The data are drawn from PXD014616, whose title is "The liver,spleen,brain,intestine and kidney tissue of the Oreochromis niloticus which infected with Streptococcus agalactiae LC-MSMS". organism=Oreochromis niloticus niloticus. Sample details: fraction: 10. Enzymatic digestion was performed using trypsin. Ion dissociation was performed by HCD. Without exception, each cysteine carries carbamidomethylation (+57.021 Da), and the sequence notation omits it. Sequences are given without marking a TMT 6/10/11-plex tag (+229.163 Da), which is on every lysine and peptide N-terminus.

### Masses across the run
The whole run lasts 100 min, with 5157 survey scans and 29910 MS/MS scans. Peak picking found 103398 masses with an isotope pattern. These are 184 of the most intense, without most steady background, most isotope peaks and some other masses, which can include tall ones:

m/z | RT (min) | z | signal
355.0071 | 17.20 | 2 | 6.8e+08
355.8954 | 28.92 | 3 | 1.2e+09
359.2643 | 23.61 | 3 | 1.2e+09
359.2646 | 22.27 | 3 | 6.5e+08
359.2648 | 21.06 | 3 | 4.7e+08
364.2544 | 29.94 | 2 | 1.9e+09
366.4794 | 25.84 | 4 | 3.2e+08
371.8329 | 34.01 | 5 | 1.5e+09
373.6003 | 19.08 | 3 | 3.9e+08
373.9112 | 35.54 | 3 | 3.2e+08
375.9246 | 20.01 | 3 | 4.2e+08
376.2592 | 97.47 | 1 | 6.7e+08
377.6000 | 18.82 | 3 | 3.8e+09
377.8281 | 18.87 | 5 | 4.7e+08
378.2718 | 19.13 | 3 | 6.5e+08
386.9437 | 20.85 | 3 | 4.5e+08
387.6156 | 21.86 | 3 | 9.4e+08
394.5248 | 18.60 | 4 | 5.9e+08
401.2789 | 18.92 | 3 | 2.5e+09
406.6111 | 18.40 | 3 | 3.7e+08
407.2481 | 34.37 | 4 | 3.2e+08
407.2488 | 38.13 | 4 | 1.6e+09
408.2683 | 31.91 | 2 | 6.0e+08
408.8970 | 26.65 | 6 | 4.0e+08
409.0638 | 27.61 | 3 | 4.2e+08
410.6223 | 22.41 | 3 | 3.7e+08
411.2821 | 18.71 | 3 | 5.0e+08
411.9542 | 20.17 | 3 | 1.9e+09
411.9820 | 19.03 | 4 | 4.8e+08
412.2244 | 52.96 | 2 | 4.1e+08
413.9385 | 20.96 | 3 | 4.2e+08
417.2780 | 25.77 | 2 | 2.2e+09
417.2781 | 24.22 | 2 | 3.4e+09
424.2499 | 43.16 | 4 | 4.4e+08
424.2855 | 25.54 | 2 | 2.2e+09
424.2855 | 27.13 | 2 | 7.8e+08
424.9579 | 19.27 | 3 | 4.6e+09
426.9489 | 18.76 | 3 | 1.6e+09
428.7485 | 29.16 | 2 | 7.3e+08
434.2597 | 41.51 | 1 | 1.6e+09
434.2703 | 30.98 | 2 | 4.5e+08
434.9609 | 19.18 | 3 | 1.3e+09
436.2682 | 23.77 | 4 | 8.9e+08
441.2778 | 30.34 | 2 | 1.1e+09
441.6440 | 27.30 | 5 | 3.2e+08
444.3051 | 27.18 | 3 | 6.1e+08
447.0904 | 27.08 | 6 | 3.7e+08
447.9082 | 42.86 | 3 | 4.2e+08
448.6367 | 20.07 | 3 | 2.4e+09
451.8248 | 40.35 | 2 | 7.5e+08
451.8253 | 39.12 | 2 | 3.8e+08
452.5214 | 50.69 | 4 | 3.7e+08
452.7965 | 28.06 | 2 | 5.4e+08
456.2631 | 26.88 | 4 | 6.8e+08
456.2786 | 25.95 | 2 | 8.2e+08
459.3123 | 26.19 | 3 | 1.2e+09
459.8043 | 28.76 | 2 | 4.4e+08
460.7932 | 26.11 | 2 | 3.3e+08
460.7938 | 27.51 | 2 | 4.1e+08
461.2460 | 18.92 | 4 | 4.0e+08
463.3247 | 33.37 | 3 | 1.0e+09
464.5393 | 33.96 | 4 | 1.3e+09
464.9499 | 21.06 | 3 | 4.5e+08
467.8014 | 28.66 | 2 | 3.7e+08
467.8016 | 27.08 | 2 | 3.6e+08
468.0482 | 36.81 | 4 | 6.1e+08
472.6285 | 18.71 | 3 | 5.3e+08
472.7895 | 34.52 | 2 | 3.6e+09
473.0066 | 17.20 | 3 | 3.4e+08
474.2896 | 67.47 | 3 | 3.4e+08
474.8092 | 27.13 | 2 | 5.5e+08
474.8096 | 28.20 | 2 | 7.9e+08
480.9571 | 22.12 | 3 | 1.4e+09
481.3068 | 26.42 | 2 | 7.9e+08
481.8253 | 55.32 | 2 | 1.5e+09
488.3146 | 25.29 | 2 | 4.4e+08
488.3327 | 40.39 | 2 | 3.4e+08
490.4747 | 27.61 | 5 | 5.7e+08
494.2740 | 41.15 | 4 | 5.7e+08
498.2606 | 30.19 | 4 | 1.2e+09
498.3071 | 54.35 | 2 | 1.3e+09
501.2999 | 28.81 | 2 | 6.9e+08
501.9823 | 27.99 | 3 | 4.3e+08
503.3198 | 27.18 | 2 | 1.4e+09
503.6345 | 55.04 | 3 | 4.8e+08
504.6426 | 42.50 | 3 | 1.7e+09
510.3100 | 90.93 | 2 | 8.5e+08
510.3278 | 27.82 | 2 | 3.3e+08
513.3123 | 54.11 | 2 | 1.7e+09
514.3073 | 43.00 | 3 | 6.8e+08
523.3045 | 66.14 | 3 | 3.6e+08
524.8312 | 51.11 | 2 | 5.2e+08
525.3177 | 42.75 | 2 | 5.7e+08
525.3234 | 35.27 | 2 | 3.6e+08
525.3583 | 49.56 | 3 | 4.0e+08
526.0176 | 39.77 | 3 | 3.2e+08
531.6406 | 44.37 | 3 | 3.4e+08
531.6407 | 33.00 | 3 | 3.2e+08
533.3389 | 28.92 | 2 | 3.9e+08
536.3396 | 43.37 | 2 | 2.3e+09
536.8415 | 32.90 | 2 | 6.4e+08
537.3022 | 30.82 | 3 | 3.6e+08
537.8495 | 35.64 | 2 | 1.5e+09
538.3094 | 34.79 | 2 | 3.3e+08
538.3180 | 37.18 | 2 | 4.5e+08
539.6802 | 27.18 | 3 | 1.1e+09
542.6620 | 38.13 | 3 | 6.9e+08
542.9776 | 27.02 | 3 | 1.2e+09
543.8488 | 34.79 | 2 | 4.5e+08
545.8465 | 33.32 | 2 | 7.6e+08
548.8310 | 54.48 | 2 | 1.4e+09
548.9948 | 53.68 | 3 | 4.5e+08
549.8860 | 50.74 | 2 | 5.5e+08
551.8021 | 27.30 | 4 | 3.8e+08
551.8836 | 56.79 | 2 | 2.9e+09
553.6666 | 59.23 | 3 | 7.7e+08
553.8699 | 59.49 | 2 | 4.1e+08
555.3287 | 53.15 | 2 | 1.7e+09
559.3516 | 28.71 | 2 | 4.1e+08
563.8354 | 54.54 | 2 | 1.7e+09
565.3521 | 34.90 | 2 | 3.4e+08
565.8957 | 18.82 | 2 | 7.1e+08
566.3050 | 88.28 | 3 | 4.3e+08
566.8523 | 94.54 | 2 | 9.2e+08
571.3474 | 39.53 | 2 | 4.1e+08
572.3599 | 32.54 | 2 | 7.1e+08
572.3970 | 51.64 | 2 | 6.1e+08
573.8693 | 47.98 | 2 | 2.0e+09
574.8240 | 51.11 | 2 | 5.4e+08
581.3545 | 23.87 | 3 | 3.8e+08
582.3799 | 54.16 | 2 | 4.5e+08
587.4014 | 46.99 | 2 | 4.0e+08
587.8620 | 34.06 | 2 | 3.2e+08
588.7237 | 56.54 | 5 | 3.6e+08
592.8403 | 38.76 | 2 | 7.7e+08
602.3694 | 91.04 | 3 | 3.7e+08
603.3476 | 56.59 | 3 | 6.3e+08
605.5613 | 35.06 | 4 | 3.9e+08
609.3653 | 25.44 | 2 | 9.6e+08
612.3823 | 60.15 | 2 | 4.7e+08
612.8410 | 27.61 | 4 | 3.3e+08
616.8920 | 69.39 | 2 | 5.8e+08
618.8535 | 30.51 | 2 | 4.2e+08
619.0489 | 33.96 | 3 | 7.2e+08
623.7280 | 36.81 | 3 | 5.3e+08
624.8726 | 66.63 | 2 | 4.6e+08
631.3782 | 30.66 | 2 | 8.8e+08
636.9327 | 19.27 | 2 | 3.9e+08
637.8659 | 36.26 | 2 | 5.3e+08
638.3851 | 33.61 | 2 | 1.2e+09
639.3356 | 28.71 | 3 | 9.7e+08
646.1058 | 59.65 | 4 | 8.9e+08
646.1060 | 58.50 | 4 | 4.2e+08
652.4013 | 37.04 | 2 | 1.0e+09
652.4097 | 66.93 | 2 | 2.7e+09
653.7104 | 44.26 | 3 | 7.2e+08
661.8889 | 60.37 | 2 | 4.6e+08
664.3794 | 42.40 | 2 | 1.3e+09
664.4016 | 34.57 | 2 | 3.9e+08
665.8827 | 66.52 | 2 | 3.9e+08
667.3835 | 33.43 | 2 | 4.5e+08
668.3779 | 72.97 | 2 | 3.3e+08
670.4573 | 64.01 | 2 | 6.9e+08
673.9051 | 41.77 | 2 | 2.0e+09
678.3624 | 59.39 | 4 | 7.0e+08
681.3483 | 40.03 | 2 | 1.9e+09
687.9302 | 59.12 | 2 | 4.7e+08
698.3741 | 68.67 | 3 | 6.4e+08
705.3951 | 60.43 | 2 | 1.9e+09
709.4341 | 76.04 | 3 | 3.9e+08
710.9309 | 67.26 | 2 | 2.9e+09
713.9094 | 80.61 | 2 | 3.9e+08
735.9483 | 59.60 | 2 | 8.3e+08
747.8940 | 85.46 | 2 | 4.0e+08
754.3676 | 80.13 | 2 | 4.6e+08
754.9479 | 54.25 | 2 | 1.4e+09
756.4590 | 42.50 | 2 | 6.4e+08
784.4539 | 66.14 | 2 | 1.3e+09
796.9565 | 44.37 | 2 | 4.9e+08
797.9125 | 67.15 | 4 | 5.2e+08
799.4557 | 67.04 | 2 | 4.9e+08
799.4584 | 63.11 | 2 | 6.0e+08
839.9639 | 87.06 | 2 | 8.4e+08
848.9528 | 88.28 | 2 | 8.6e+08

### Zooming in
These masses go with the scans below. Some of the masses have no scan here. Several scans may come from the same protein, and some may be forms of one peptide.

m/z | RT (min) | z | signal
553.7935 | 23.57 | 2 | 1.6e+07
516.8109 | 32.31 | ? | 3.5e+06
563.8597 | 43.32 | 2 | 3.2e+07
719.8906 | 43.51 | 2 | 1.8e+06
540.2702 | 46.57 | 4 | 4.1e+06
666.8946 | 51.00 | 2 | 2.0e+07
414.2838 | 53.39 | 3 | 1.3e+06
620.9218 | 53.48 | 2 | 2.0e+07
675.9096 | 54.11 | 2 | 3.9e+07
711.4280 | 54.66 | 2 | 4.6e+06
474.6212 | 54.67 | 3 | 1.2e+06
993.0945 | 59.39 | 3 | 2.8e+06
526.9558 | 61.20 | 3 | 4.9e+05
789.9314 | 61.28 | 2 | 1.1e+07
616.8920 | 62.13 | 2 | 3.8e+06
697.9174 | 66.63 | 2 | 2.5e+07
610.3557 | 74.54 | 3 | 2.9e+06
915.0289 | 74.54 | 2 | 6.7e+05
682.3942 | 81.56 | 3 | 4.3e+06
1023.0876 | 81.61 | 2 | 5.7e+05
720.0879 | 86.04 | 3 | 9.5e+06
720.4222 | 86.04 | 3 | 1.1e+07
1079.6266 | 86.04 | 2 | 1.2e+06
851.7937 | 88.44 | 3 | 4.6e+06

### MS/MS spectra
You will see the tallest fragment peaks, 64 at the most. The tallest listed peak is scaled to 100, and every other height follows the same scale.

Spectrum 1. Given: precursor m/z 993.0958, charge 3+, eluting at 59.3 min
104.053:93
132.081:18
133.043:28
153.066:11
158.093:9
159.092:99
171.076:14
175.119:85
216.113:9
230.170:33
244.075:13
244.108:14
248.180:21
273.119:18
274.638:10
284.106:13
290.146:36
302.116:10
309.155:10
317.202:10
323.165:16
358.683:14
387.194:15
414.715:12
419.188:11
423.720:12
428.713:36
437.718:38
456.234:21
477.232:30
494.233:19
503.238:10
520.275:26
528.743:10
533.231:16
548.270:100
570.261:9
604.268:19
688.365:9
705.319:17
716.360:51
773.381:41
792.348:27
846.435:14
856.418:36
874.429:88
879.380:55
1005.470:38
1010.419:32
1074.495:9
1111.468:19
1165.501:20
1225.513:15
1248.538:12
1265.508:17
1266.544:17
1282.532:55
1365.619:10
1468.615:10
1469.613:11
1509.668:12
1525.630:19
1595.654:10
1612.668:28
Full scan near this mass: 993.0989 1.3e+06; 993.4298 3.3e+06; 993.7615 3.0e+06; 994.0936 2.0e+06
What each peak is: y1+ = 175.119; y2+ = 290.146; y3+ = 419.188; y4+ = 533.231; y5+ = 604.268; y6+ = 705.319; y7+ = 792.348; y8+ = 879.380; y9+ = 1010.419; y10+ = 1111.468; y11+ = 1225.513; y12+ = 1282.532; y13+ = 1468.615; y14+ = 1525.630; y15+ = 1612.668; b1+ = 317.202; b2+ = 477.232; b3+ = 548.270; b5+ = 716.360; b6+ = 773.381; b7+ = 874.429; b8+ = 1005.470; b9+ = 1165.501; b10+ = 1266.544; b11+ = 1365.619; b13+ = 1509.668; y1-NH3+ = 158.093; y2-NH3+ = 273.119; y12-NH3+ = 1265.508; b7-H2O+ = 856.418; b10-H2O+ = 1248.538; a3+ = 520.275; a5+ = 688.365; a7+ = 846.435; int(GW-CO) = 216.113; int(GW) = 244.108; immonium M = 104.053; immonium C(cam) = 133.043; immonium W = 159.092; cleaved tag = 230.170; y13+ isotope = 1469.613
Peptide call: SCAPAGTMCTVSGWGNTMSSTANEDR
Confidence: secure
Protein: trypsin (LOC109204265, I3JZT1)

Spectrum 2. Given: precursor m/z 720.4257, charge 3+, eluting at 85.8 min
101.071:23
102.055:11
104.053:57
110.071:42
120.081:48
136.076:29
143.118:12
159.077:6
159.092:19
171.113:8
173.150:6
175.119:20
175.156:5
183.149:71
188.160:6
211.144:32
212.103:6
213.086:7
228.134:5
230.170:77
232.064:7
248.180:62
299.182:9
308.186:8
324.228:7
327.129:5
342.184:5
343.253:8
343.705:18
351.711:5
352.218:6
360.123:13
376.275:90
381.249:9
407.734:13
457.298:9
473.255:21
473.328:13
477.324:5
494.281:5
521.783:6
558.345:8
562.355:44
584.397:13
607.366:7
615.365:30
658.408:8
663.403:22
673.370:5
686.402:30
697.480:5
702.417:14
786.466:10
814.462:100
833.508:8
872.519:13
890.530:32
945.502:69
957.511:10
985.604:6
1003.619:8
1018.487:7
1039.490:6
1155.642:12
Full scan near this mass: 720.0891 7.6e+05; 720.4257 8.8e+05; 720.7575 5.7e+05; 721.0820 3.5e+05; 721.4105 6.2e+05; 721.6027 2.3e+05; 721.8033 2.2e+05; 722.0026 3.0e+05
What each peak is: y1+ = 376.275; y2+ = 562.355; y3+ = 663.403; y5+ = 833.508; y6+ = 890.530; y7+ = 1003.619; b1+ = 343.253; b2+ = 457.298; b3+ = 558.345; b4+ = 615.365; b5+ = 686.402; b6+ = 814.462; b7+ = 945.502; b9+ = 1155.642; y4-H2O+ = 702.417; y4-H2O++ = 351.711; y6-H2O+ = 872.519; y7-H2O+ = 985.604; a5+ = 658.408; a6+ = 786.466; int(LG-CO) = 143.118; int(TG) = 159.077; int(LG) = 171.113; int(PI-CO) = 183.149; int(PI) = 211.144; int(GLG) = 228.134; int(PIL) = 324.228; int(MPI) = 342.184; int(PILG) = 381.249; immonium Q = 101.071; immonium M = 104.053; immonium W = 159.092; cleaved tag = 230.170
Peptide call: LNTGAQMPILGLGTWK isolated at M+1
Confidence: probable
Protein: aldose reductase (LOC100700843, I3KJ81)

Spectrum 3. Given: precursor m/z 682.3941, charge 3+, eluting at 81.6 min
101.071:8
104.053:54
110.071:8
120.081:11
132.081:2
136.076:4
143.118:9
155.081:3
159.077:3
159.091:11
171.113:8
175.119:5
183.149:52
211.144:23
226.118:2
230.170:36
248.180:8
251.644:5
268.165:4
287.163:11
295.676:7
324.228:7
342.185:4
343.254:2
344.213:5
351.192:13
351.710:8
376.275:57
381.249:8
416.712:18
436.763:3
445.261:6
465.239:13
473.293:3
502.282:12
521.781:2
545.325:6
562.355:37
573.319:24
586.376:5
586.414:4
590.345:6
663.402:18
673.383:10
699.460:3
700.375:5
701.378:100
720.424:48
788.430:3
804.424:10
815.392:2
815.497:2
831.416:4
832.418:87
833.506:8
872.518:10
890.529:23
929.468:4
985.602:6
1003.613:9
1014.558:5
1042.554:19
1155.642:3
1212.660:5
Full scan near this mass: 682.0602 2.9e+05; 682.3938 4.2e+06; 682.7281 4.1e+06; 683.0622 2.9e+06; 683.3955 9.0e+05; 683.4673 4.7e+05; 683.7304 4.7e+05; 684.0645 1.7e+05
What each peak is: y1+ = 376.275; y2+ = 562.355; y3+ = 663.402; y4+ = 720.424; y5+ = 833.506; y6+ = 890.529; y7+ = 1003.613; b1+ = 344.213; b2+ = 445.261; b3+ = 502.282; b4+ = 573.319; b5+ = 701.378; b6+ = 832.418; b7+ = 929.468; b8+ = 1042.554; b9+ = 1155.642; b10+ = 1212.660; y2-NH3+ = 545.325; y4-H2O++ = 351.710; y5-H2O+ = 815.497; y6-H2O+ = 872.518; y6-H2O++ = 436.763; y7-H2O+ = 985.602; b6-NH3+ = 815.392; a5+ = 673.383; a6+ = 804.424; a8+ = 1014.558; int(LG-CO) = 143.118; int(TG) = 159.077; int(LG) = 171.113; int(PI-CO) = 183.149; int(PI) = 211.144; int(PIL) = 324.228; int(MPI) = 342.185; int(PILG) = 381.249; immonium Q = 101.071; immonium M = 104.053; immonium W = 159.091; cleaved tag = 230.170
Peptide call: NTGAQMPILGLGTWK
Confidence: secure
Protein: aldose reductase (LOC100700843, I3KJ81)

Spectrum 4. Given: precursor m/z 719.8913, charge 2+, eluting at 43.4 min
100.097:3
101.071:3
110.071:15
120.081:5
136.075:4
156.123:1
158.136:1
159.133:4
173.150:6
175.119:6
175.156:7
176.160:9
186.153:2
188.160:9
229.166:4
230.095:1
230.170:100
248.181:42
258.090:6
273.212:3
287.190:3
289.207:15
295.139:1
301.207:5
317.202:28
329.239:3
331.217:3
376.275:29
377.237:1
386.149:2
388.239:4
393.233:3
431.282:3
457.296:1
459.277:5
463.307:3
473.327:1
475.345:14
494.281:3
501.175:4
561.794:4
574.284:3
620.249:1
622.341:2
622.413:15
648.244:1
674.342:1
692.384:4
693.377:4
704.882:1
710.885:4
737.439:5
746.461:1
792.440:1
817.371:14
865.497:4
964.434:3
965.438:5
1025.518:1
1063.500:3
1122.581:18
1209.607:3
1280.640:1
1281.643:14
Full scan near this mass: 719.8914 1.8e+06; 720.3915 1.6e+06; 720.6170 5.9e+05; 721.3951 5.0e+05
What each peak is: y1+ = 376.275; y2+ = 475.345; y3+ = 622.413; y4+ = 737.439; y5+ = 865.497; y6+ = 1025.518; y7+ = 1122.581; y7++ = 561.794; b1+ = 317.202; b3+ = 574.284; b5+ = 817.371; b6+ = 964.434; b7+ = 1063.500; a1+ = 289.207; p-H2O++ = 710.885; int(PCQ) = 386.149; int(PCQD) = 501.175; int(PCQDF) = 648.244; immonium Q = 101.071; immonium F = 120.081; cleaved tag = 230.170
Peptide call: SPCQDFVK
Confidence: secure
Protein: Pleckstrin (PLEK, A0A669F6K0)

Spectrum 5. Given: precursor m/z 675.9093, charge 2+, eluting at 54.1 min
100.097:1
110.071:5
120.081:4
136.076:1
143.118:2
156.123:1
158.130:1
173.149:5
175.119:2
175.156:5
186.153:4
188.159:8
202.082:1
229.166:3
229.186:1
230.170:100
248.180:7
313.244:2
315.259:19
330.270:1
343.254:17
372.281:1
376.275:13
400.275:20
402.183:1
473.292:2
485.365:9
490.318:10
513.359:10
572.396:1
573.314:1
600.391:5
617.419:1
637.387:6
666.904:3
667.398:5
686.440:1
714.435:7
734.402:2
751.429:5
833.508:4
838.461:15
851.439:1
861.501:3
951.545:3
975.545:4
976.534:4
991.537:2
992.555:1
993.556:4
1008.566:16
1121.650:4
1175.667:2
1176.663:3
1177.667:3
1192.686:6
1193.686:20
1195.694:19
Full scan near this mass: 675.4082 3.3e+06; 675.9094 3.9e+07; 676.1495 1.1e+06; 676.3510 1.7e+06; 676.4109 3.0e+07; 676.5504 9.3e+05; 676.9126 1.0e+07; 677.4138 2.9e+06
What each peak is: y1+ = 376.275; y2+ = 490.318; y3+ = 637.387; y4+ = 751.429; y5+ = 838.461; y6+ = 951.545; y7+ = 1008.566; b1+ = 343.254; b2+ = 400.275; b3+ = 513.359; b4+ = 600.391; b5+ = 714.435; b6+ = 861.501; b7+ = 975.545; y2-NH3+ = 473.292; y4-NH3+ = 734.402; y7-NH3+ = 991.537; a1+ = 315.259; a2+ = 372.281; a3+ = 485.365; a4+ = 572.396; a5+ = 686.440; a6+ = 833.508; p-H2O++ = 666.904; p-NH3++ = 667.398; int(SN) = 202.082; immonium F = 120.081; cleaved tag = 230.170
Peptide call: IGISNFNK
Confidence: secure
Protein: aldose reductase (LOC100700843, I3KJ81)

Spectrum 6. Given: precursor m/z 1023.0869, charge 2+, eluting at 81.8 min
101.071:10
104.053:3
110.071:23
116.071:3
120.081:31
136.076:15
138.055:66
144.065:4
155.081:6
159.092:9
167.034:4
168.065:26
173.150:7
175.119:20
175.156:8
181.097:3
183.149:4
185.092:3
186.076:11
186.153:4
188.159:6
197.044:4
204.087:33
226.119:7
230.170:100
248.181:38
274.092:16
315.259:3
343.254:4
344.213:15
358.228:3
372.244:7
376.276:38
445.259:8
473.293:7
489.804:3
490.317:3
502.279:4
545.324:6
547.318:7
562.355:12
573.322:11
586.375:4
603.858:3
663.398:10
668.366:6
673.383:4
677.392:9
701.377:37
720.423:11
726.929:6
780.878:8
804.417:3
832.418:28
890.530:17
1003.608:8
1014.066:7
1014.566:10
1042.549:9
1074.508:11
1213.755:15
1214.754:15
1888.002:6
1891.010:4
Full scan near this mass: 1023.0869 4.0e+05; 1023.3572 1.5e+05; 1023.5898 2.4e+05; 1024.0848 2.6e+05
Same neutral mass as scan 3, in a different charge state and at about the same time. Recurring here: that scan's b6+, b8+, y1+, y2+, y3+, y4+, y6+ and y7+.
What each peak is: y1+ = 376.276; y2+ = 562.355; y3+ = 663.398; y4+ = 720.423; y6+ = 890.530; y7+ = 1003.608; y9+ = 1213.755; b1+ = 344.213; b2+ = 445.259; b3+ = 502.279; b4+ = 573.322; b5+ = 701.377; b6+ = 832.418; b8+ = 1042.549; y2-NH3+ = 545.324; a5+ = 673.383; p-H2O++ = 1014.066; p-NH3++ = 1014.566; immonium Q = 101.071; immonium M = 104.053; immonium W = 159.092; cleaved tag = 230.170; y9+ isotope = 1214.754
Peptide call: NTGAQMPILGLGTWK
Confidence: secure
Protein: aldose reductase (LOC100700843, I3KJ81)

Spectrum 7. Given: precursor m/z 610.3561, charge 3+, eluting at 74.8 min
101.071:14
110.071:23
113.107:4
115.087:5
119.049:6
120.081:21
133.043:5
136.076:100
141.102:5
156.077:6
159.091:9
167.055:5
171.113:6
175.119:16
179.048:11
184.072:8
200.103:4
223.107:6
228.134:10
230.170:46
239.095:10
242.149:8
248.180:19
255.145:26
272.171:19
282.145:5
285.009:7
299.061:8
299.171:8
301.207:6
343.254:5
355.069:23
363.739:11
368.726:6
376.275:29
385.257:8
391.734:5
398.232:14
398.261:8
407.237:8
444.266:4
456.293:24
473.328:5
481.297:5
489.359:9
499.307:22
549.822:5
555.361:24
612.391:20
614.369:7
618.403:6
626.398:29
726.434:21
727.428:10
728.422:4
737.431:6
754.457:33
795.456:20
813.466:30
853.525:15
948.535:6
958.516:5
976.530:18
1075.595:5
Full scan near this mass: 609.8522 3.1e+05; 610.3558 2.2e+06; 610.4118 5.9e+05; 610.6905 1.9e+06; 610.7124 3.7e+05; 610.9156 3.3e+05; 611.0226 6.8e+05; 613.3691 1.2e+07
What each peak is: y1+ = 175.119; y2+ = 272.171; y3+ = 385.257; y4+ = 456.293; y5+ = 555.361; y6+ = 626.398; y7+ = 754.457; y8+ = 853.525; b2+ = 398.261; b3+ = 499.307; b4+ = 612.391; b5+ = 726.434; b6+ = 813.466; b7+ = 976.530; b8+ = 1075.595; y2-NH3+ = 255.145; y7-NH3+ = 737.431; b3-H2O+ = 481.297; b6-H2O+ = 795.456; b7-H2O+ = 958.516; a7+ = 948.535; int(AV) = 171.113; int(QA) = 200.103; int(LN) = 228.134; int(AVA) = 242.149; int(VQA) = 299.171; immonium Q = 101.071; immonium Y = 136.076; cleaved tag = 230.170
Peptide call: PATLNSYVQAVALPR
Confidence: secure
Protein: trypsin (LOC109204265, I3JZT1)

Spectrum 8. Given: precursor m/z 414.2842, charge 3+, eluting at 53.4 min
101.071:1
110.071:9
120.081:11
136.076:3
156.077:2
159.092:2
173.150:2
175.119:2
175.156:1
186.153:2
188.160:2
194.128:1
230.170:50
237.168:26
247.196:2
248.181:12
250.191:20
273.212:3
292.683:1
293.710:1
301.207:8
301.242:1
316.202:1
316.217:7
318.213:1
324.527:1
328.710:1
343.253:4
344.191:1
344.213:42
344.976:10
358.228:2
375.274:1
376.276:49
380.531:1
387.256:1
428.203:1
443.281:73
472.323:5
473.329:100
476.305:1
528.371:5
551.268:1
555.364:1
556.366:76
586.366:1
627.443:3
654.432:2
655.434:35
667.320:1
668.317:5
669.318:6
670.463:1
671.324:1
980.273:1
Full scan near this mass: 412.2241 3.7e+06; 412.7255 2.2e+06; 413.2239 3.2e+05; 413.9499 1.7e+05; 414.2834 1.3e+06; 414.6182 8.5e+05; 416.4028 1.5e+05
What each peak is: y1+ = 376.276; y2+ = 473.329; y2++ = 237.168; y3++ = 293.710; b1+ = 344.213; b2+ = 443.281; b3+ = 556.366; b4+ = 655.434; a1+ = 316.217; a3+ = 528.371; a4+ = 627.443; cleaved tag = 230.170
Peptide call: NVIVIPK
Confidence: probable
Protein: aldose reductase (LOC100700843, I3KJ81)

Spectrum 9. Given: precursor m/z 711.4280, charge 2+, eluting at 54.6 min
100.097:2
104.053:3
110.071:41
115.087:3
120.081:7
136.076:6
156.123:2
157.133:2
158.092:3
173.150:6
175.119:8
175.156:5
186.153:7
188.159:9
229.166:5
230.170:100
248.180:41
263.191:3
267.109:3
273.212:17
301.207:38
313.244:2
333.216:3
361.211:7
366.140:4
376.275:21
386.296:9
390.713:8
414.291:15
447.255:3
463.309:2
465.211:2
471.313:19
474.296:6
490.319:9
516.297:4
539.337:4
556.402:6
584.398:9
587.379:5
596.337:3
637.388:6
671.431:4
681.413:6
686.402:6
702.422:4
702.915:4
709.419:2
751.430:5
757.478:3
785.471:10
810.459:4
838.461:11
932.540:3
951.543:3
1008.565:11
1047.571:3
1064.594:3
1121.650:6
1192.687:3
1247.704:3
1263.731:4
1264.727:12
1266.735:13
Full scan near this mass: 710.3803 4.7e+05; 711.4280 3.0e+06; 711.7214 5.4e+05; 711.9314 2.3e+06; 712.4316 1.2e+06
Compared with scan 5, the neutral mass is about 71.04 Da heavier. Recurring here: that scan's y1+, y2+, y3+, y4+, y5+, y6+ and y7+. Shifted by that mass: scan 5's b1+ to 414.291 (b2+ here), b2+ to 471.313 (b3+ here), b3+ to 584.398 (b4+ here), b4+ to 671.431 (b5+ here), b5+ to 785.471 (b6+ here).
What each peak is: y1+ = 376.275; y2+ = 490.319; y3+ = 637.388; y4+ = 751.430; y5+ = 838.461; y6+ = 951.543; y7+ = 1008.565; y8+ = 1121.650; b1+ = 301.207; b2+ = 414.291; b3+ = 471.313; b4+ = 584.398; b5+ = 671.431; b6+ = 785.471; b7+ = 932.540; a1+ = 273.212; a2+ = 386.296; a4+ = 556.402; a6+ = 757.478; p-H2O++ = 702.422; p-NH3++ = 702.915; immonium F = 120.081; cleaved tag = 230.170
Peptide call: AIGISNFNK
Confidence: secure
Protein: aldose reductase (LOC100700843, I3KJ81)

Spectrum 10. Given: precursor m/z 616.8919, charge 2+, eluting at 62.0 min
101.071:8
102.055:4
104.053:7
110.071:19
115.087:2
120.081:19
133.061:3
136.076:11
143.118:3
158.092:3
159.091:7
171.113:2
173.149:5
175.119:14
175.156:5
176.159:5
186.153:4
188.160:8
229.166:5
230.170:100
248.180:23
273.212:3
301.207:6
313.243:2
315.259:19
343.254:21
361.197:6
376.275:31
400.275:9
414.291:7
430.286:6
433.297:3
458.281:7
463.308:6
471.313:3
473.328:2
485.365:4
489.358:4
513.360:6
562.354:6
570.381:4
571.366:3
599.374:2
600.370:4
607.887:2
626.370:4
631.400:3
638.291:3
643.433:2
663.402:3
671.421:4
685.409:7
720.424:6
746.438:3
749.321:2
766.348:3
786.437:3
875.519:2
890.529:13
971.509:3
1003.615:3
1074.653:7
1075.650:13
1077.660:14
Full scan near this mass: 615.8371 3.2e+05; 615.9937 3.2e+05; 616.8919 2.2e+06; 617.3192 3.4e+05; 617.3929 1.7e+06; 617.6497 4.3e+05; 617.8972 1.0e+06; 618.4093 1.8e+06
Compared with scan 6, the neutral mass is about 812.39 Da lighter. The peaks in common include that scan's y1+, y2+, y3+, y4+ and y6+.
What each peak is: y1+ = 376.275; y2+ = 562.354; y3+ = 663.402; y4+ = 720.424; y6+ = 890.529; b1+ = 343.254; b2+ = 400.275; b3+ = 513.360; b4+ = 570.381; a1+ = 315.259; a3+ = 485.365; p-H2O++ = 607.887; immonium W = 159.091; cleaved tag = 230.170
Peptide call: LGLGTWK
Confidence: probable
Protein: aldose reductase (LOC100700843, I3KJ81)

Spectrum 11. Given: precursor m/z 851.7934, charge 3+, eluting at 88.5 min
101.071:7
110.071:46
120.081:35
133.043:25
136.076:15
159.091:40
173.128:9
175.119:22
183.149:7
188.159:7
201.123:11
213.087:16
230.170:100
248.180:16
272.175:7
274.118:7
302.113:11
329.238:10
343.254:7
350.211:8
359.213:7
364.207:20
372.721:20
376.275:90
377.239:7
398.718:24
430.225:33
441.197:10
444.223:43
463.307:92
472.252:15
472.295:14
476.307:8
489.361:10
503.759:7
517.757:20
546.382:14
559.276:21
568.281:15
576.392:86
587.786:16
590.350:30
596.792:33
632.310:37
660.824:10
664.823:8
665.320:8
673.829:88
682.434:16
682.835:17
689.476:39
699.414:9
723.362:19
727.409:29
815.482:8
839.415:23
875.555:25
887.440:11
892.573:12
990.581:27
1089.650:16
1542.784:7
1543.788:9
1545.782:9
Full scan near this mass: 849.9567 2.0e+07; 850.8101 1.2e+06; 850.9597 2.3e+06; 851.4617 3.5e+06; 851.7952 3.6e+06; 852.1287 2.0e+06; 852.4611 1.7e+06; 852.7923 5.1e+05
What each peak is: y1+ = 376.275; y2+ = 463.307; y3+ = 576.392; y4+ = 689.476; y5+ = 875.555; y6+ = 990.581; y7+ = 1089.650; b1+ = 329.238; b2+ = 476.307; b3+ = 590.350; b4+ = 727.409; b4++ = 364.207; b5+ = 887.440; b5++ = 444.223; b6++ = 517.757; b7++ = 568.281; b8++ = 596.792; b9++ = 632.310; b10++ = 682.835; b13++ = 839.415; b7-H2O++ = 559.276; b8-H2O++ = 587.786; b10-H2O++ = 673.829; b11-H2O++ = 723.362; b12-NH3+ = 1545.782; a4+ = 699.414; int(TV-CO) = 173.128; int(TV) = 201.123; int(DW-CO) = 274.118; int(DW) = 302.113; immonium H = 110.071; immonium F = 120.081; immonium C(cam) = 133.043; immonium W = 159.091; cleaved tag = 230.170
Peptide call: VFNHCFTGATVVDWLISK isolated at M+1
Confidence: secure
Protein: Pleckstrin (PLEK, A0A669F6K0)

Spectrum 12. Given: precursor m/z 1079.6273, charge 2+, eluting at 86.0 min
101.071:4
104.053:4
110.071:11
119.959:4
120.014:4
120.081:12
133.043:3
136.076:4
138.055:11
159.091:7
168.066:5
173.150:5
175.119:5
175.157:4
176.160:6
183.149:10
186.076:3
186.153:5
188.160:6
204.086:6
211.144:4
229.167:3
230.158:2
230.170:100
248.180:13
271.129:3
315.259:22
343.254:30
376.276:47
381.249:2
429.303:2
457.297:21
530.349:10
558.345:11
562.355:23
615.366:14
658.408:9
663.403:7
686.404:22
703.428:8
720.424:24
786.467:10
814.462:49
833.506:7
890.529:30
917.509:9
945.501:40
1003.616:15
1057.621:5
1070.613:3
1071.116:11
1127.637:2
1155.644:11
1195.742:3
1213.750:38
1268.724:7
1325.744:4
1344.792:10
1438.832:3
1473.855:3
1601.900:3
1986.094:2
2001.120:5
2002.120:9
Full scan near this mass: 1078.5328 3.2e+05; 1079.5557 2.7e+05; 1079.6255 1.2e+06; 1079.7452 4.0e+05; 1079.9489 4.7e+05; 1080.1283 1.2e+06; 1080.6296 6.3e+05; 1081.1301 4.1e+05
Relative to scan 3, the neutral mass is about 113.08 Da heavier. Shared peaks include scan 3's y1+, y2+, y3+, y4+, y5+, y6+ and y7+. Moved by the same mass: scan 3's b1+ to 457.297 (b2+ here), b2+ to 558.345 (b3+ here), b3+ to 615.366 (b4+ here), b4+ to 686.404 (b5+ here), b5+ to 814.462 (b6+ here).
What each peak is: y1+ = 376.276; y2+ = 562.355; y3+ = 663.403; y4+ = 720.424; y5+ = 833.506; y6+ = 890.529; y7+ = 1003.616; y9+ = 1213.750; y10+ = 1344.792; b1+ = 343.254; b2+ = 457.297; b3+ = 558.345; b4+ = 615.366; b5+ = 686.404; b6+ = 814.462; b7+ = 945.501; b9+ = 1155.644; b10+ = 1268.724; b11+ = 1325.744; b12+ = 1438.832; y9-H2O+ = 1195.742; a1+ = 315.259; a2+ = 429.303; a3+ = 530.349; a5+ = 658.408; a6+ = 786.467; a7+ = 917.509; a9+ = 1127.637; p-H2O++ = 1070.613; p-NH3++ = 1071.116; int(PI-CO) = 183.149; int(PI) = 211.144; int(PILG) = 381.249; immonium Q = 101.071; immonium M = 104.053; immonium W = 159.091; cleaved tag = 230.170
Peptide call: LNTGAQMPILGLGTWK
Confidence: secure
Protein: aldose reductase (LOC100700843, I3KJ81)

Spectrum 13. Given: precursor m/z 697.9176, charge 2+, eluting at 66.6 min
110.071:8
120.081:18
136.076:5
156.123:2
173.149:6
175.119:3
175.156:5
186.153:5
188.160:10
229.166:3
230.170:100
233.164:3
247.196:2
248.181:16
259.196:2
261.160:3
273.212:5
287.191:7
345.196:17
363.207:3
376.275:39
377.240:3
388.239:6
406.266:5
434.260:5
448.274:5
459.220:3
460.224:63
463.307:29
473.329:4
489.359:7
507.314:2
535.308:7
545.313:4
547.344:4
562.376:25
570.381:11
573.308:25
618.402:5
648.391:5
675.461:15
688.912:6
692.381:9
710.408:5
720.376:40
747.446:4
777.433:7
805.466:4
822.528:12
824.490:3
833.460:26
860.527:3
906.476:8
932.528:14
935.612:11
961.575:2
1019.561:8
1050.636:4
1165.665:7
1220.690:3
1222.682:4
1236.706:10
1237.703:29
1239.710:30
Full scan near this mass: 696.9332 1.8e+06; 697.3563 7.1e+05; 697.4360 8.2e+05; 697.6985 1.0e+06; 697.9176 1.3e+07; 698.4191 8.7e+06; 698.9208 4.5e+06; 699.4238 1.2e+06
What each peak is: y1+ = 376.275; y2+ = 463.307; y3+ = 562.376; y4+ = 675.461; y5+ = 822.528; y6+ = 935.612; y7+ = 1050.636; b1+ = 345.196; b2+ = 460.224; b3+ = 573.308; b4+ = 720.376; b5+ = 833.460; b6+ = 932.528; b7+ = 1019.561; a3+ = 545.313; a4+ = 692.381; a5+ = 805.466; p-H2O++ = 688.912; int(LF-CO) = 233.164; int(LF) = 261.160; immonium F = 120.081; cleaved tag = 230.170
Peptide call: DDLFIVSK
Confidence: secure
Protein: aldose reductase (LOC100700843, I3KJ81)

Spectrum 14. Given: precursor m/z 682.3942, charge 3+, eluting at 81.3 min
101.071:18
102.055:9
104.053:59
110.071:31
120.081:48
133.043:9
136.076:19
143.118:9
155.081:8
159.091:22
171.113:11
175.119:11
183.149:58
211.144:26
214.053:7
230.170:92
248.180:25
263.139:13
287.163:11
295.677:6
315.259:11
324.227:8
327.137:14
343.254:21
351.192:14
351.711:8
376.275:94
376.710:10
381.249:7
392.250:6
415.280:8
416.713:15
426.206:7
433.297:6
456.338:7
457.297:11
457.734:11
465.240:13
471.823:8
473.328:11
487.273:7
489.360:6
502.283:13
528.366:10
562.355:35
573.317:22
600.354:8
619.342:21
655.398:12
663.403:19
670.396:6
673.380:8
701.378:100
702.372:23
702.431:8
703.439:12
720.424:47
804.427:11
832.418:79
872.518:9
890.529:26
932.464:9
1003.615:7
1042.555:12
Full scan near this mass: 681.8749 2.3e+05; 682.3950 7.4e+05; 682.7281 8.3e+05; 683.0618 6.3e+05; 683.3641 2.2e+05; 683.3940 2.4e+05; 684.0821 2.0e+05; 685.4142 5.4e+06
The same precursor as scan 3 and at about the same time. Recurring here: scan 3's b6+, b8+, y1+, y2+, y3+, y4+, y6+ and y7+.
What each peak is: y1+ = 376.275; y2+ = 562.355; y3+ = 663.403; y4+ = 720.424; y6+ = 890.529; y7+ = 1003.615; b3+ = 502.283; b4+ = 573.317; b5+ = 701.378; b6+ = 832.418; b8+ = 1042.555; y4-H2O++ = 351.711; y6-H2O+ = 872.518; a5+ = 673.380; a6+ = 804.427; int(LG-CO) = 143.118; int(LG) = 171.113; int(PI-CO) = 183.149; int(PI) = 211.144; int(PIL) = 324.227; int(PILG) = 381.249; immonium Q = 101.071; immonium M = 104.053; immonium W = 159.091; cleaved tag = 230.170
Peptide call: NTGAQMPILGLGTWK
Confidence: secure
Protein: aldose reductase (LOC100700843, I3KJ81)

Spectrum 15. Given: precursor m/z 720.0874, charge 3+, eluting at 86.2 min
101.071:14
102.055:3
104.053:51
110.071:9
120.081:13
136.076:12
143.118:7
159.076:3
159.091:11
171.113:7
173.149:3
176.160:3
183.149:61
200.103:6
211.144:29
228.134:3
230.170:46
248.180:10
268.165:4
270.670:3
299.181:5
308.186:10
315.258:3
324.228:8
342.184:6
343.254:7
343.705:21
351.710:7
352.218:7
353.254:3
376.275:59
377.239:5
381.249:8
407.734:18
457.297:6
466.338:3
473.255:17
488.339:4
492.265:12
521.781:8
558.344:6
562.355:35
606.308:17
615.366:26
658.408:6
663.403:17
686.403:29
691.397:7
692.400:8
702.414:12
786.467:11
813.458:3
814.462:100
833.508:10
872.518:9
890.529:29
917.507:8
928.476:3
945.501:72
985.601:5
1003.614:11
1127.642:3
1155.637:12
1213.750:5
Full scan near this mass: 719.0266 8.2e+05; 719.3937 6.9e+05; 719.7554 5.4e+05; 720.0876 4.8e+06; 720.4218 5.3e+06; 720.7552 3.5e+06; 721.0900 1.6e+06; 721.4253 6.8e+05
Same neutral mass as scan 12, at another charge and at about the same time. Shared peaks include scan 12's b9+, y1+, y2+, y3+, y5+, y6+, y7+ and y9+.
What each peak is: y1+ = 376.275; y2+ = 562.355; y3+ = 663.403; y5+ = 833.508; y6+ = 890.529; y7+ = 1003.614; y9+ = 1213.750; b1+ = 343.254; b2+ = 457.297; b3+ = 558.344; b4+ = 615.366; b5+ = 686.403; b6+ = 814.462; b7+ = 945.501; b9+ = 1155.637; y4-H2O+ = 702.414; y4-H2O++ = 351.710; y6-H2O+ = 872.518; y7-H2O+ = 985.601; b7-NH3+ = 928.476; a1+ = 315.258; a5+ = 658.408; a6+ = 786.467; a7+ = 917.507; a9+ = 1127.642; int(LG-CO) = 143.118; int(TG) = 159.076; int(LG) = 171.113; int(PI-CO) = 183.149; int(AQ) = 200.103; int(PI) = 211.144; int(GLG) = 228.134; int(PIL) = 324.228; int(MPI) = 342.184; int(PILG) = 381.249; immonium Q = 101.071; immonium M = 104.053; immonium W = 159.091; cleaved tag = 230.170
Peptide call: LNTGAQMPILGLGTWK
Confidence: secure
Protein: aldose reductase (LOC100700843, I3KJ81)

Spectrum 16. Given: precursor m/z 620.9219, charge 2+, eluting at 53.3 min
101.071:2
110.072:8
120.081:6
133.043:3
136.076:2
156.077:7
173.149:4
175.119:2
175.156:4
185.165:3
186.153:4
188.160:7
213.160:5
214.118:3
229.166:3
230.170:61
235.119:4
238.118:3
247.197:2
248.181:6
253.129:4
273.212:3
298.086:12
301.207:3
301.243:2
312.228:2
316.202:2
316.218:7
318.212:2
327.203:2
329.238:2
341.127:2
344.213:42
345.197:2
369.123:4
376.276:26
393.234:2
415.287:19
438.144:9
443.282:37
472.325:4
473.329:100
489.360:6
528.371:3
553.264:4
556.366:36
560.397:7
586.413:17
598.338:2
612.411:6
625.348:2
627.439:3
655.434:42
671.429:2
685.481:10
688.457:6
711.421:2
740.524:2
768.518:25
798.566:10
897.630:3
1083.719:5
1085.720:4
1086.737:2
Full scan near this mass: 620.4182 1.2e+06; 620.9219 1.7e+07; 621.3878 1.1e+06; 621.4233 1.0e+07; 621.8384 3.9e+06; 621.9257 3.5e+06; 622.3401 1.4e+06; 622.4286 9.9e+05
The same neutral mass as scan 8, in a different charge state and at about the same time. The peaks in common include scan 8's b1+, b2+, b3+, b4+, y1+ and y2+.
What each peak is: y1+ = 376.276; y2+ = 473.329; y3+ = 586.413; y4+ = 685.481; y5+ = 798.566; y6+ = 897.630; b1+ = 344.213; b2+ = 443.282; b3+ = 556.366; b4+ = 655.434; b5+ = 768.518; a1+ = 316.218; a2+ = 415.287; a3+ = 528.371; a4+ = 627.439; a5+ = 740.524; p-NH3++ = 612.411; int(VI-CO) = 185.165; int(VI) = 213.160; int(VIV) = 312.228; cleaved tag = 230.170
Peptide call: NVIVIPK
Confidence: secure
Protein: aldose reductase (LOC100700843, I3KJ81)

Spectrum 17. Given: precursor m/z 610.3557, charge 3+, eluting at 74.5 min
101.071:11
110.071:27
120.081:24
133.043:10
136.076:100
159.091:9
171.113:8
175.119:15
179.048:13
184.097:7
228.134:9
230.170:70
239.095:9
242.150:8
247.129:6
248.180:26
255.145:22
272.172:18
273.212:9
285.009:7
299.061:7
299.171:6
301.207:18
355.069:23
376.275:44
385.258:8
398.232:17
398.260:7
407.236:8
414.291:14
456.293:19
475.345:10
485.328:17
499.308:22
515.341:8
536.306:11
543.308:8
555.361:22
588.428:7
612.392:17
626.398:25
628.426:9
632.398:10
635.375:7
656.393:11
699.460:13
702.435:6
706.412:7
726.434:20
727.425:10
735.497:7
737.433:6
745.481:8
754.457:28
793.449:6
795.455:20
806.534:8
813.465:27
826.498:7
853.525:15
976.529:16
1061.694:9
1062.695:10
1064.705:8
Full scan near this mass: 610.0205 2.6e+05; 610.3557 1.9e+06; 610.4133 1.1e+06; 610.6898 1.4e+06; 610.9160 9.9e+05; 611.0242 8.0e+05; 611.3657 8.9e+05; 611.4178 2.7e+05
The same precursor as scan 7 and at about the same time. Recurring here: that scan's y1+, y2+, y3+, y4+, y5+, y6+, y7+ and y8+.
What each peak is: y1+ = 175.119; y2+ = 272.172; y3+ = 385.258; y4+ = 456.293; y5+ = 555.361; y6+ = 626.398; y7+ = 754.457; y8+ = 853.525; b2+ = 398.260; b3+ = 499.308; b4+ = 612.392; b5+ = 726.434; b6+ = 813.465; b7+ = 976.529; y2-NH3+ = 255.145; y7-NH3+ = 737.433; y10-H2O++ = 543.308; b6-H2O+ = 795.455; int(AV) = 171.113; int(LN) = 228.134; int(AVA) = 242.150; int(VQA) = 299.171; immonium Q = 101.071; immonium Y = 136.076; cleaved tag = 230.170
Peptide call: PATLNSYVQAVALPR
Confidence: secure
Protein: trypsin (LOC109204265, I3JZT1)

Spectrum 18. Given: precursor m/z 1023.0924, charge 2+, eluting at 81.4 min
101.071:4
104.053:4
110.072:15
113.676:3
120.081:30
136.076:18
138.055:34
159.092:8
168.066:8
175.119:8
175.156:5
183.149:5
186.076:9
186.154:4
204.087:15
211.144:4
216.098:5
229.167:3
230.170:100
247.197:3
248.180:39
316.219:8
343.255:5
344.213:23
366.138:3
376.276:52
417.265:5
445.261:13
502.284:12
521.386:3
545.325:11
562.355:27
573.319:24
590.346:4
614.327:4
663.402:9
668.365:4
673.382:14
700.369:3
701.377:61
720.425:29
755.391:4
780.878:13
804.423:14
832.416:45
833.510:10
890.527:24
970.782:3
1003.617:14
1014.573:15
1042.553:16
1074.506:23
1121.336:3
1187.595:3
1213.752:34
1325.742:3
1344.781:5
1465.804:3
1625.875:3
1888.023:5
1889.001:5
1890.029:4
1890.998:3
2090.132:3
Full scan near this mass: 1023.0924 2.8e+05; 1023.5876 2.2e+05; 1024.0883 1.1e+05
The same neutral mass as scan 14, in a different charge state and at about the same time. Recurring here: scan 14's b6+, b8+, y1+, y2+, y3+, y4+, y6+ and y7+.
What each peak is: y1+ = 376.276; y2+ = 562.355; y3+ = 663.402; y4+ = 720.425; y5+ = 833.510; y6+ = 890.527; y7+ = 1003.617; y9+ = 1213.752; y10+ = 1344.781; b1+ = 344.213; b2+ = 445.261; b3+ = 502.284; b4+ = 573.319; b5+ = 701.377; b6+ = 832.416; b8+ = 1042.553; b11+ = 1325.742; y2-NH3+ = 545.325; b13-H2O+ = 1465.804; a1+ = 316.219; a2+ = 417.265; a5+ = 673.382; a6+ = 804.423; p-NH3++ = 1014.573; int(PI-CO) = 183.149; int(PI) = 211.144; immonium Q = 101.071; immonium M = 104.053; immonium W = 159.092; cleaved tag = 230.170
Peptide call: NTGAQMPILGLGTWK
Confidence: probable
Protein: aldose reductase (LOC100700843, I3KJ81)

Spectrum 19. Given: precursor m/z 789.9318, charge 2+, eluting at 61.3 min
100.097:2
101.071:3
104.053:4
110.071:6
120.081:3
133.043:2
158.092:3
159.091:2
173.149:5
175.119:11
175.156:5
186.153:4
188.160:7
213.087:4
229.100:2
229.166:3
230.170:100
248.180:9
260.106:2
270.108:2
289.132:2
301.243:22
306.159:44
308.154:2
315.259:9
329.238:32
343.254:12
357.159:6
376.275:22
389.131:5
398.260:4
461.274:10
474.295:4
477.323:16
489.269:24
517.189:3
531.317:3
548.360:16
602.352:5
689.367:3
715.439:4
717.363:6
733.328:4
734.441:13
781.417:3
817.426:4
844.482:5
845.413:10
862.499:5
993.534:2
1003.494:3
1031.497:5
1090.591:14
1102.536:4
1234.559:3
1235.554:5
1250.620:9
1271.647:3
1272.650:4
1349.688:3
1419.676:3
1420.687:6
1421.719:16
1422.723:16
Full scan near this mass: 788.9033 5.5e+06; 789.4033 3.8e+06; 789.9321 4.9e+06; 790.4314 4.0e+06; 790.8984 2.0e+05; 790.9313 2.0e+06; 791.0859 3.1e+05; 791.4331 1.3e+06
What each peak is: y1+ = 376.275; y2+ = 477.323; y3+ = 548.360; y4+ = 734.441; y5+ = 862.499; y6+ = 993.534; y7+ = 1090.591; y8+ = 1250.620; b1+ = 329.238; b2+ = 489.269; b4+ = 717.363; b5+ = 845.413; b6+ = 1031.497; b7+ = 1102.536; y5-H2O+ = 844.482; a1+ = 301.243; a2+ = 461.274; a4+ = 689.367; a5+ = 817.426; p-NH3++ = 781.417; int(PMQ) = 357.159; int(CPM) = 389.131; int(CPMQ) = 517.189; immonium Q = 101.071; immonium M = 104.053; immonium C(cam) = 133.043; immonium W = 159.091; cleaved tag = 230.170
Peptide call: VCPMQWATK
Confidence: secure
Protein: aldose reductase (LOC100700843, I3KJ81)
Likely also present: IMGALETGGPDMR (2+, m/z 788.90): y1+ = 175.119; y2+ = 306.159; b2+ = 474.295; b3+ = 531.317; b4+ = 602.352; b5+ = 715.439; y7+ = 733.328; y12+ = 1234.559; b11+ = 1271.647

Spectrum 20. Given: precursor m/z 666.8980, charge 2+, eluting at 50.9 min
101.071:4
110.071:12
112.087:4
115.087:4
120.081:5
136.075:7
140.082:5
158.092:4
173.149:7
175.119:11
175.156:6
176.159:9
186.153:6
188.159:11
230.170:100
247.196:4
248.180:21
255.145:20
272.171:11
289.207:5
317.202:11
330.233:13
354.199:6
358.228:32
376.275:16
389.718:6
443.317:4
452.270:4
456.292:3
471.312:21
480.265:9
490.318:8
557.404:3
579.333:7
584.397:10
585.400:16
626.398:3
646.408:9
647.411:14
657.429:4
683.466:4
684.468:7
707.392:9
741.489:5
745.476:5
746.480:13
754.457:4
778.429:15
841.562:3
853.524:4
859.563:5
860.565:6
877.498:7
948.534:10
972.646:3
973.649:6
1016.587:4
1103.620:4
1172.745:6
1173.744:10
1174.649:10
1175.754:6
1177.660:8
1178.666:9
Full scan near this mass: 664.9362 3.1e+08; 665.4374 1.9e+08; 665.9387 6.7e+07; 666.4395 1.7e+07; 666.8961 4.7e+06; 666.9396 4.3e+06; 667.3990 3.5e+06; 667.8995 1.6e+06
Relative to scan 17, the neutral mass is about 496.26 Da lighter. Shared peaks include scan 17's y1+, y2+, y4+, y6+, y7+ and y8+. Moved by the same mass: scan 17's b6+ to 317.202 (b1+ here), b7+ to 480.265 (b2+ here).
What each peak is: y1+ = 175.119; y2+ = 272.171; y4+ = 456.292; y6+ = 626.398; y7+ = 754.457; y8+ = 853.524; y9+ = 1016.587; b1+ = 317.202; b2+ = 480.265; b3+ = 579.333; b4+ = 707.392; b5+ = 778.429; b6+ = 877.498; b7+ = 948.534; y1-NH3+ = 158.092; y2-NH3+ = 255.145; a1+ = 289.207; a2+ = 452.270; immonium Q = 101.071; immonium R-NH3 = 112.087; immonium Y = 136.075; cleaved tag = 230.170
Peptide call: SYVQAVALPR
Confidence: secure
Protein: trypsin (LOC109204265, I3JZT1)

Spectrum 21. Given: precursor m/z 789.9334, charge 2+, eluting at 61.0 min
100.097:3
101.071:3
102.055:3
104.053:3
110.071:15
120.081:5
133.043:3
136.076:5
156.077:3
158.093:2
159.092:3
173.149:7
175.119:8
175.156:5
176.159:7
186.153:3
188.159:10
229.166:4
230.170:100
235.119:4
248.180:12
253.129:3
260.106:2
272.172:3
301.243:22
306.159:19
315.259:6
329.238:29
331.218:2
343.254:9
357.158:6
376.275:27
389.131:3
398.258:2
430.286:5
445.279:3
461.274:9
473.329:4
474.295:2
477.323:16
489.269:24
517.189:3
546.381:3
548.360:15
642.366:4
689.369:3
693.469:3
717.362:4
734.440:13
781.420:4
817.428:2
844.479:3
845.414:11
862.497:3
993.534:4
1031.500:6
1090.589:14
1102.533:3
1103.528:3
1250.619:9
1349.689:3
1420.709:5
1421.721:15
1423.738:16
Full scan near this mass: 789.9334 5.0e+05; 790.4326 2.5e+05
Same precursor as scan 19 and at about the same time. The peaks in common include that scan's y1+, y2+, y3+, y4+, y5+, y6+, y7+ and y8+.
What each peak is: y1+ = 376.275; y2+ = 477.323; y3+ = 548.360; y4+ = 734.440; y5+ = 862.497; y6+ = 993.534; y7+ = 1090.589; y8+ = 1250.619; b1+ = 329.238; b2+ = 489.269; b4+ = 717.362; b5+ = 845.414; b6+ = 1031.500; b7+ = 1102.533; y5-H2O+ = 844.479; a1+ = 301.243; a2+ = 461.274; a4+ = 689.369; a5+ = 817.428; p-NH3++ = 781.420; int(MQ) = 260.106; int(PMQ) = 357.158; int(CPM) = 389.131; int(CPMQ) = 517.189; immonium Q = 101.071; immonium M = 104.053; immonium C(cam) = 133.043; immonium W = 159.092; cleaved tag = 230.170; b7+ isotope = 1103.528
Peptide call: VCPMQWATK
Confidence: secure
Protein: aldose reductase (LOC100700843, I3KJ81)

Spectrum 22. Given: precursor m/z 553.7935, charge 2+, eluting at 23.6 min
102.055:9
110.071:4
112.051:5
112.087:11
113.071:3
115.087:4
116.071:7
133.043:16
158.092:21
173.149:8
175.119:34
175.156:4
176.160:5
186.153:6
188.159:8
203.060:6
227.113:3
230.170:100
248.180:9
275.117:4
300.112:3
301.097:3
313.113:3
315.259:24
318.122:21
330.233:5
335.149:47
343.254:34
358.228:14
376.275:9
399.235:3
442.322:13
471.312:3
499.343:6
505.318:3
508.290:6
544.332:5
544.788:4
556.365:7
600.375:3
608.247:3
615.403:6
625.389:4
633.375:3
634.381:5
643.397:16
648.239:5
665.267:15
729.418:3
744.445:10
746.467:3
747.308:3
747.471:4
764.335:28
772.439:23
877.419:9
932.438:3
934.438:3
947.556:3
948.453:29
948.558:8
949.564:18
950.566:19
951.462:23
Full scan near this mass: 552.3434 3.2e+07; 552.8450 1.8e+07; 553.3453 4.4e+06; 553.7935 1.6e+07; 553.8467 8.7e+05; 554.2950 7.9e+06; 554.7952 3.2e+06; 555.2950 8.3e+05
What each peak is: y1+ = 175.119; y2+ = 335.149; y5+ = 608.247; y6+ = 665.267; y7+ = 764.335; b1+ = 343.254; b2+ = 442.322; b3+ = 499.343; b4+ = 556.365; b5+ = 643.397; b6+ = 772.439; y1-NH3+ = 158.092; y2-NH3+ = 318.122; y6-NH3+ = 648.239; y7-NH3+ = 747.308; b5-H2O+ = 625.389; a1+ = 315.259; a5+ = 615.403; a6+ = 744.445; p-H2O++ = 544.788; immonium E = 102.055; immonium R-NH3 = 112.087; immonium C(cam) = 133.043; cleaved tag = 230.170
Peptide call: IVGGSECR
Confidence: secure
Protein: a variant or close relative of trypsin (LOC109204265, I3JZT1)

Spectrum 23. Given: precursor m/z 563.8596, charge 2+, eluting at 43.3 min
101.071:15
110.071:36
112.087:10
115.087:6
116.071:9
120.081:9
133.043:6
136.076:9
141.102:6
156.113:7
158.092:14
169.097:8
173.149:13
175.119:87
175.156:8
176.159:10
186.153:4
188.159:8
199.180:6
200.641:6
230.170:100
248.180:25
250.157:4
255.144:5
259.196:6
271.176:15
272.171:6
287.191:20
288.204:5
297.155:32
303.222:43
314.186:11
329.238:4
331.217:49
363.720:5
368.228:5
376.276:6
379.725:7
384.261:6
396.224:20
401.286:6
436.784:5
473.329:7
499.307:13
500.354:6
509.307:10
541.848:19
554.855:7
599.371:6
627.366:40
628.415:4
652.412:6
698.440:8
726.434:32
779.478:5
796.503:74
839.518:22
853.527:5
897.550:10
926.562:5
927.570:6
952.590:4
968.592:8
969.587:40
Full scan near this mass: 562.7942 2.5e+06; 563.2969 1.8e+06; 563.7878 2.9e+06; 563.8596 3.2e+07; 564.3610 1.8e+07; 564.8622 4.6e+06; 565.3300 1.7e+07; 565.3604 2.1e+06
What each peak is: y1+ = 175.119; y2+ = 288.204; y3+ = 401.286; y4+ = 500.354; y5+ = 628.415; y7+ = 796.503; b1+ = 331.217; b3+ = 499.307; b4+ = 627.366; b5+ = 726.434; b6+ = 839.518; y1-NH3+ = 158.092; y2-NH3+ = 271.176; y3-NH3+ = 384.261; y7-NH3+ = 779.478; a1+ = 303.222; a4+ = 599.371; a5+ = 698.440; p-H2O++ = 554.855; int(PA-CO) = 141.102; int(PA) = 169.097; int(PAQ) = 297.155; int(PAQV) = 396.224; int(PAQVL) = 509.307; immonium Q = 101.071; immonium R-NH3 = 112.087; cleaved tag = 230.170
Peptide call: TPAQVLIR
Confidence: favoured
Next best: TPAQVLLR - outside chance
Protein: aldose reductase (LOC100700843, I3KJ81)

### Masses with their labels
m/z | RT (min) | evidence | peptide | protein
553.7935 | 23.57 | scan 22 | IVGGSECR | a variant or close relative of trypsin (I3JZT1)
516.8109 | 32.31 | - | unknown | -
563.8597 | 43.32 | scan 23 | TPAQVLIR (I or L uncertain) | aldose reductase (I3KJ81)
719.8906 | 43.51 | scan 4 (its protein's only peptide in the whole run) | SPCQDFVK | PLEK (rests on one peptide)
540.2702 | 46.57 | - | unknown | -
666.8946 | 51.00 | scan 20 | SYVQAVALPR | trypsin (I3JZT1)
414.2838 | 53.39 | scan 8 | NVIVIPK | aldose reductase (I3KJ81)
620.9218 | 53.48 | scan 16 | NVIVIPK | aldose reductase (I3KJ81)
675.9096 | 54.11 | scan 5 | IGISNFNK | aldose reductase (I3KJ81)
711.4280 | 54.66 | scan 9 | AIGISNFNK | aldose reductase (I3KJ81)
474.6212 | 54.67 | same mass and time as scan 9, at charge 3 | AIGISNFNK | aldose reductase (I3KJ81)
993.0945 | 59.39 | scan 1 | SCAPAGTMCTVSGWGNTMSSTANEDR | trypsin (I3JZT1)
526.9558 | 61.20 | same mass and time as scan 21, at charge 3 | VCPMQWATK | aldose reductase (I3KJ81)
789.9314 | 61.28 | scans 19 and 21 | VCPMQWATK | aldose reductase (I3KJ81)
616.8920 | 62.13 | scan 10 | LGLGTWK | aldose reductase (I3KJ81)
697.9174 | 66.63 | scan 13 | DDLFIVSK | aldose reductase (I3KJ81)
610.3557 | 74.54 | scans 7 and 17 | PATLNSYVQAVALPR | trypsin (I3JZT1)
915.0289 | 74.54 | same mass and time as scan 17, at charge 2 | PATLNSYVQAVALPR | trypsin (I3JZT1)
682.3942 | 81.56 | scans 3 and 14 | NTGAQMPILGLGTWK | aldose reductase (I3KJ81)
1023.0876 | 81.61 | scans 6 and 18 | NTGAQMPILGLGTWK | aldose reductase (I3KJ81)
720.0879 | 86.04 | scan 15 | LNTGAQMPILGLGTWK | aldose reductase (I3KJ81)
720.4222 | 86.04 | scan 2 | LNTGAQMPILGLGTWK isolated at M+1 | aldose reductase (I3KJ81)
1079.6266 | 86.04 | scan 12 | LNTGAQMPILGLGTWK | aldose reductase (I3KJ81)
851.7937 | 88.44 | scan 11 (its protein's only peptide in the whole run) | VFNHCFTGATVVDWLISK isolated at M+1 | PLEK (rests on one peptide)

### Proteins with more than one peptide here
- Scans 1, 7, 17, 20 and 22: 4 peptides of trypsin (LOC109204265, I3JZT1) or of its close relatives.
- Scans 2, 3, 5, 6, 8, 9, 10, 12, 13, 14, 15, 16, 18, 19, 21 and 23: 9 peptides of aldose reductase (LOC100700843, I3KJ81). These scans cover residues 7-22, 71-78, 156-164, 244-251, 257-263 and 298-306 of its 316 residues.
- Scans 4 and 11: 2 peptides of Pleckstrin (PLEK, A0A669F6K0). These scans cover residues 97-104 and 191-208 of its 391 residues.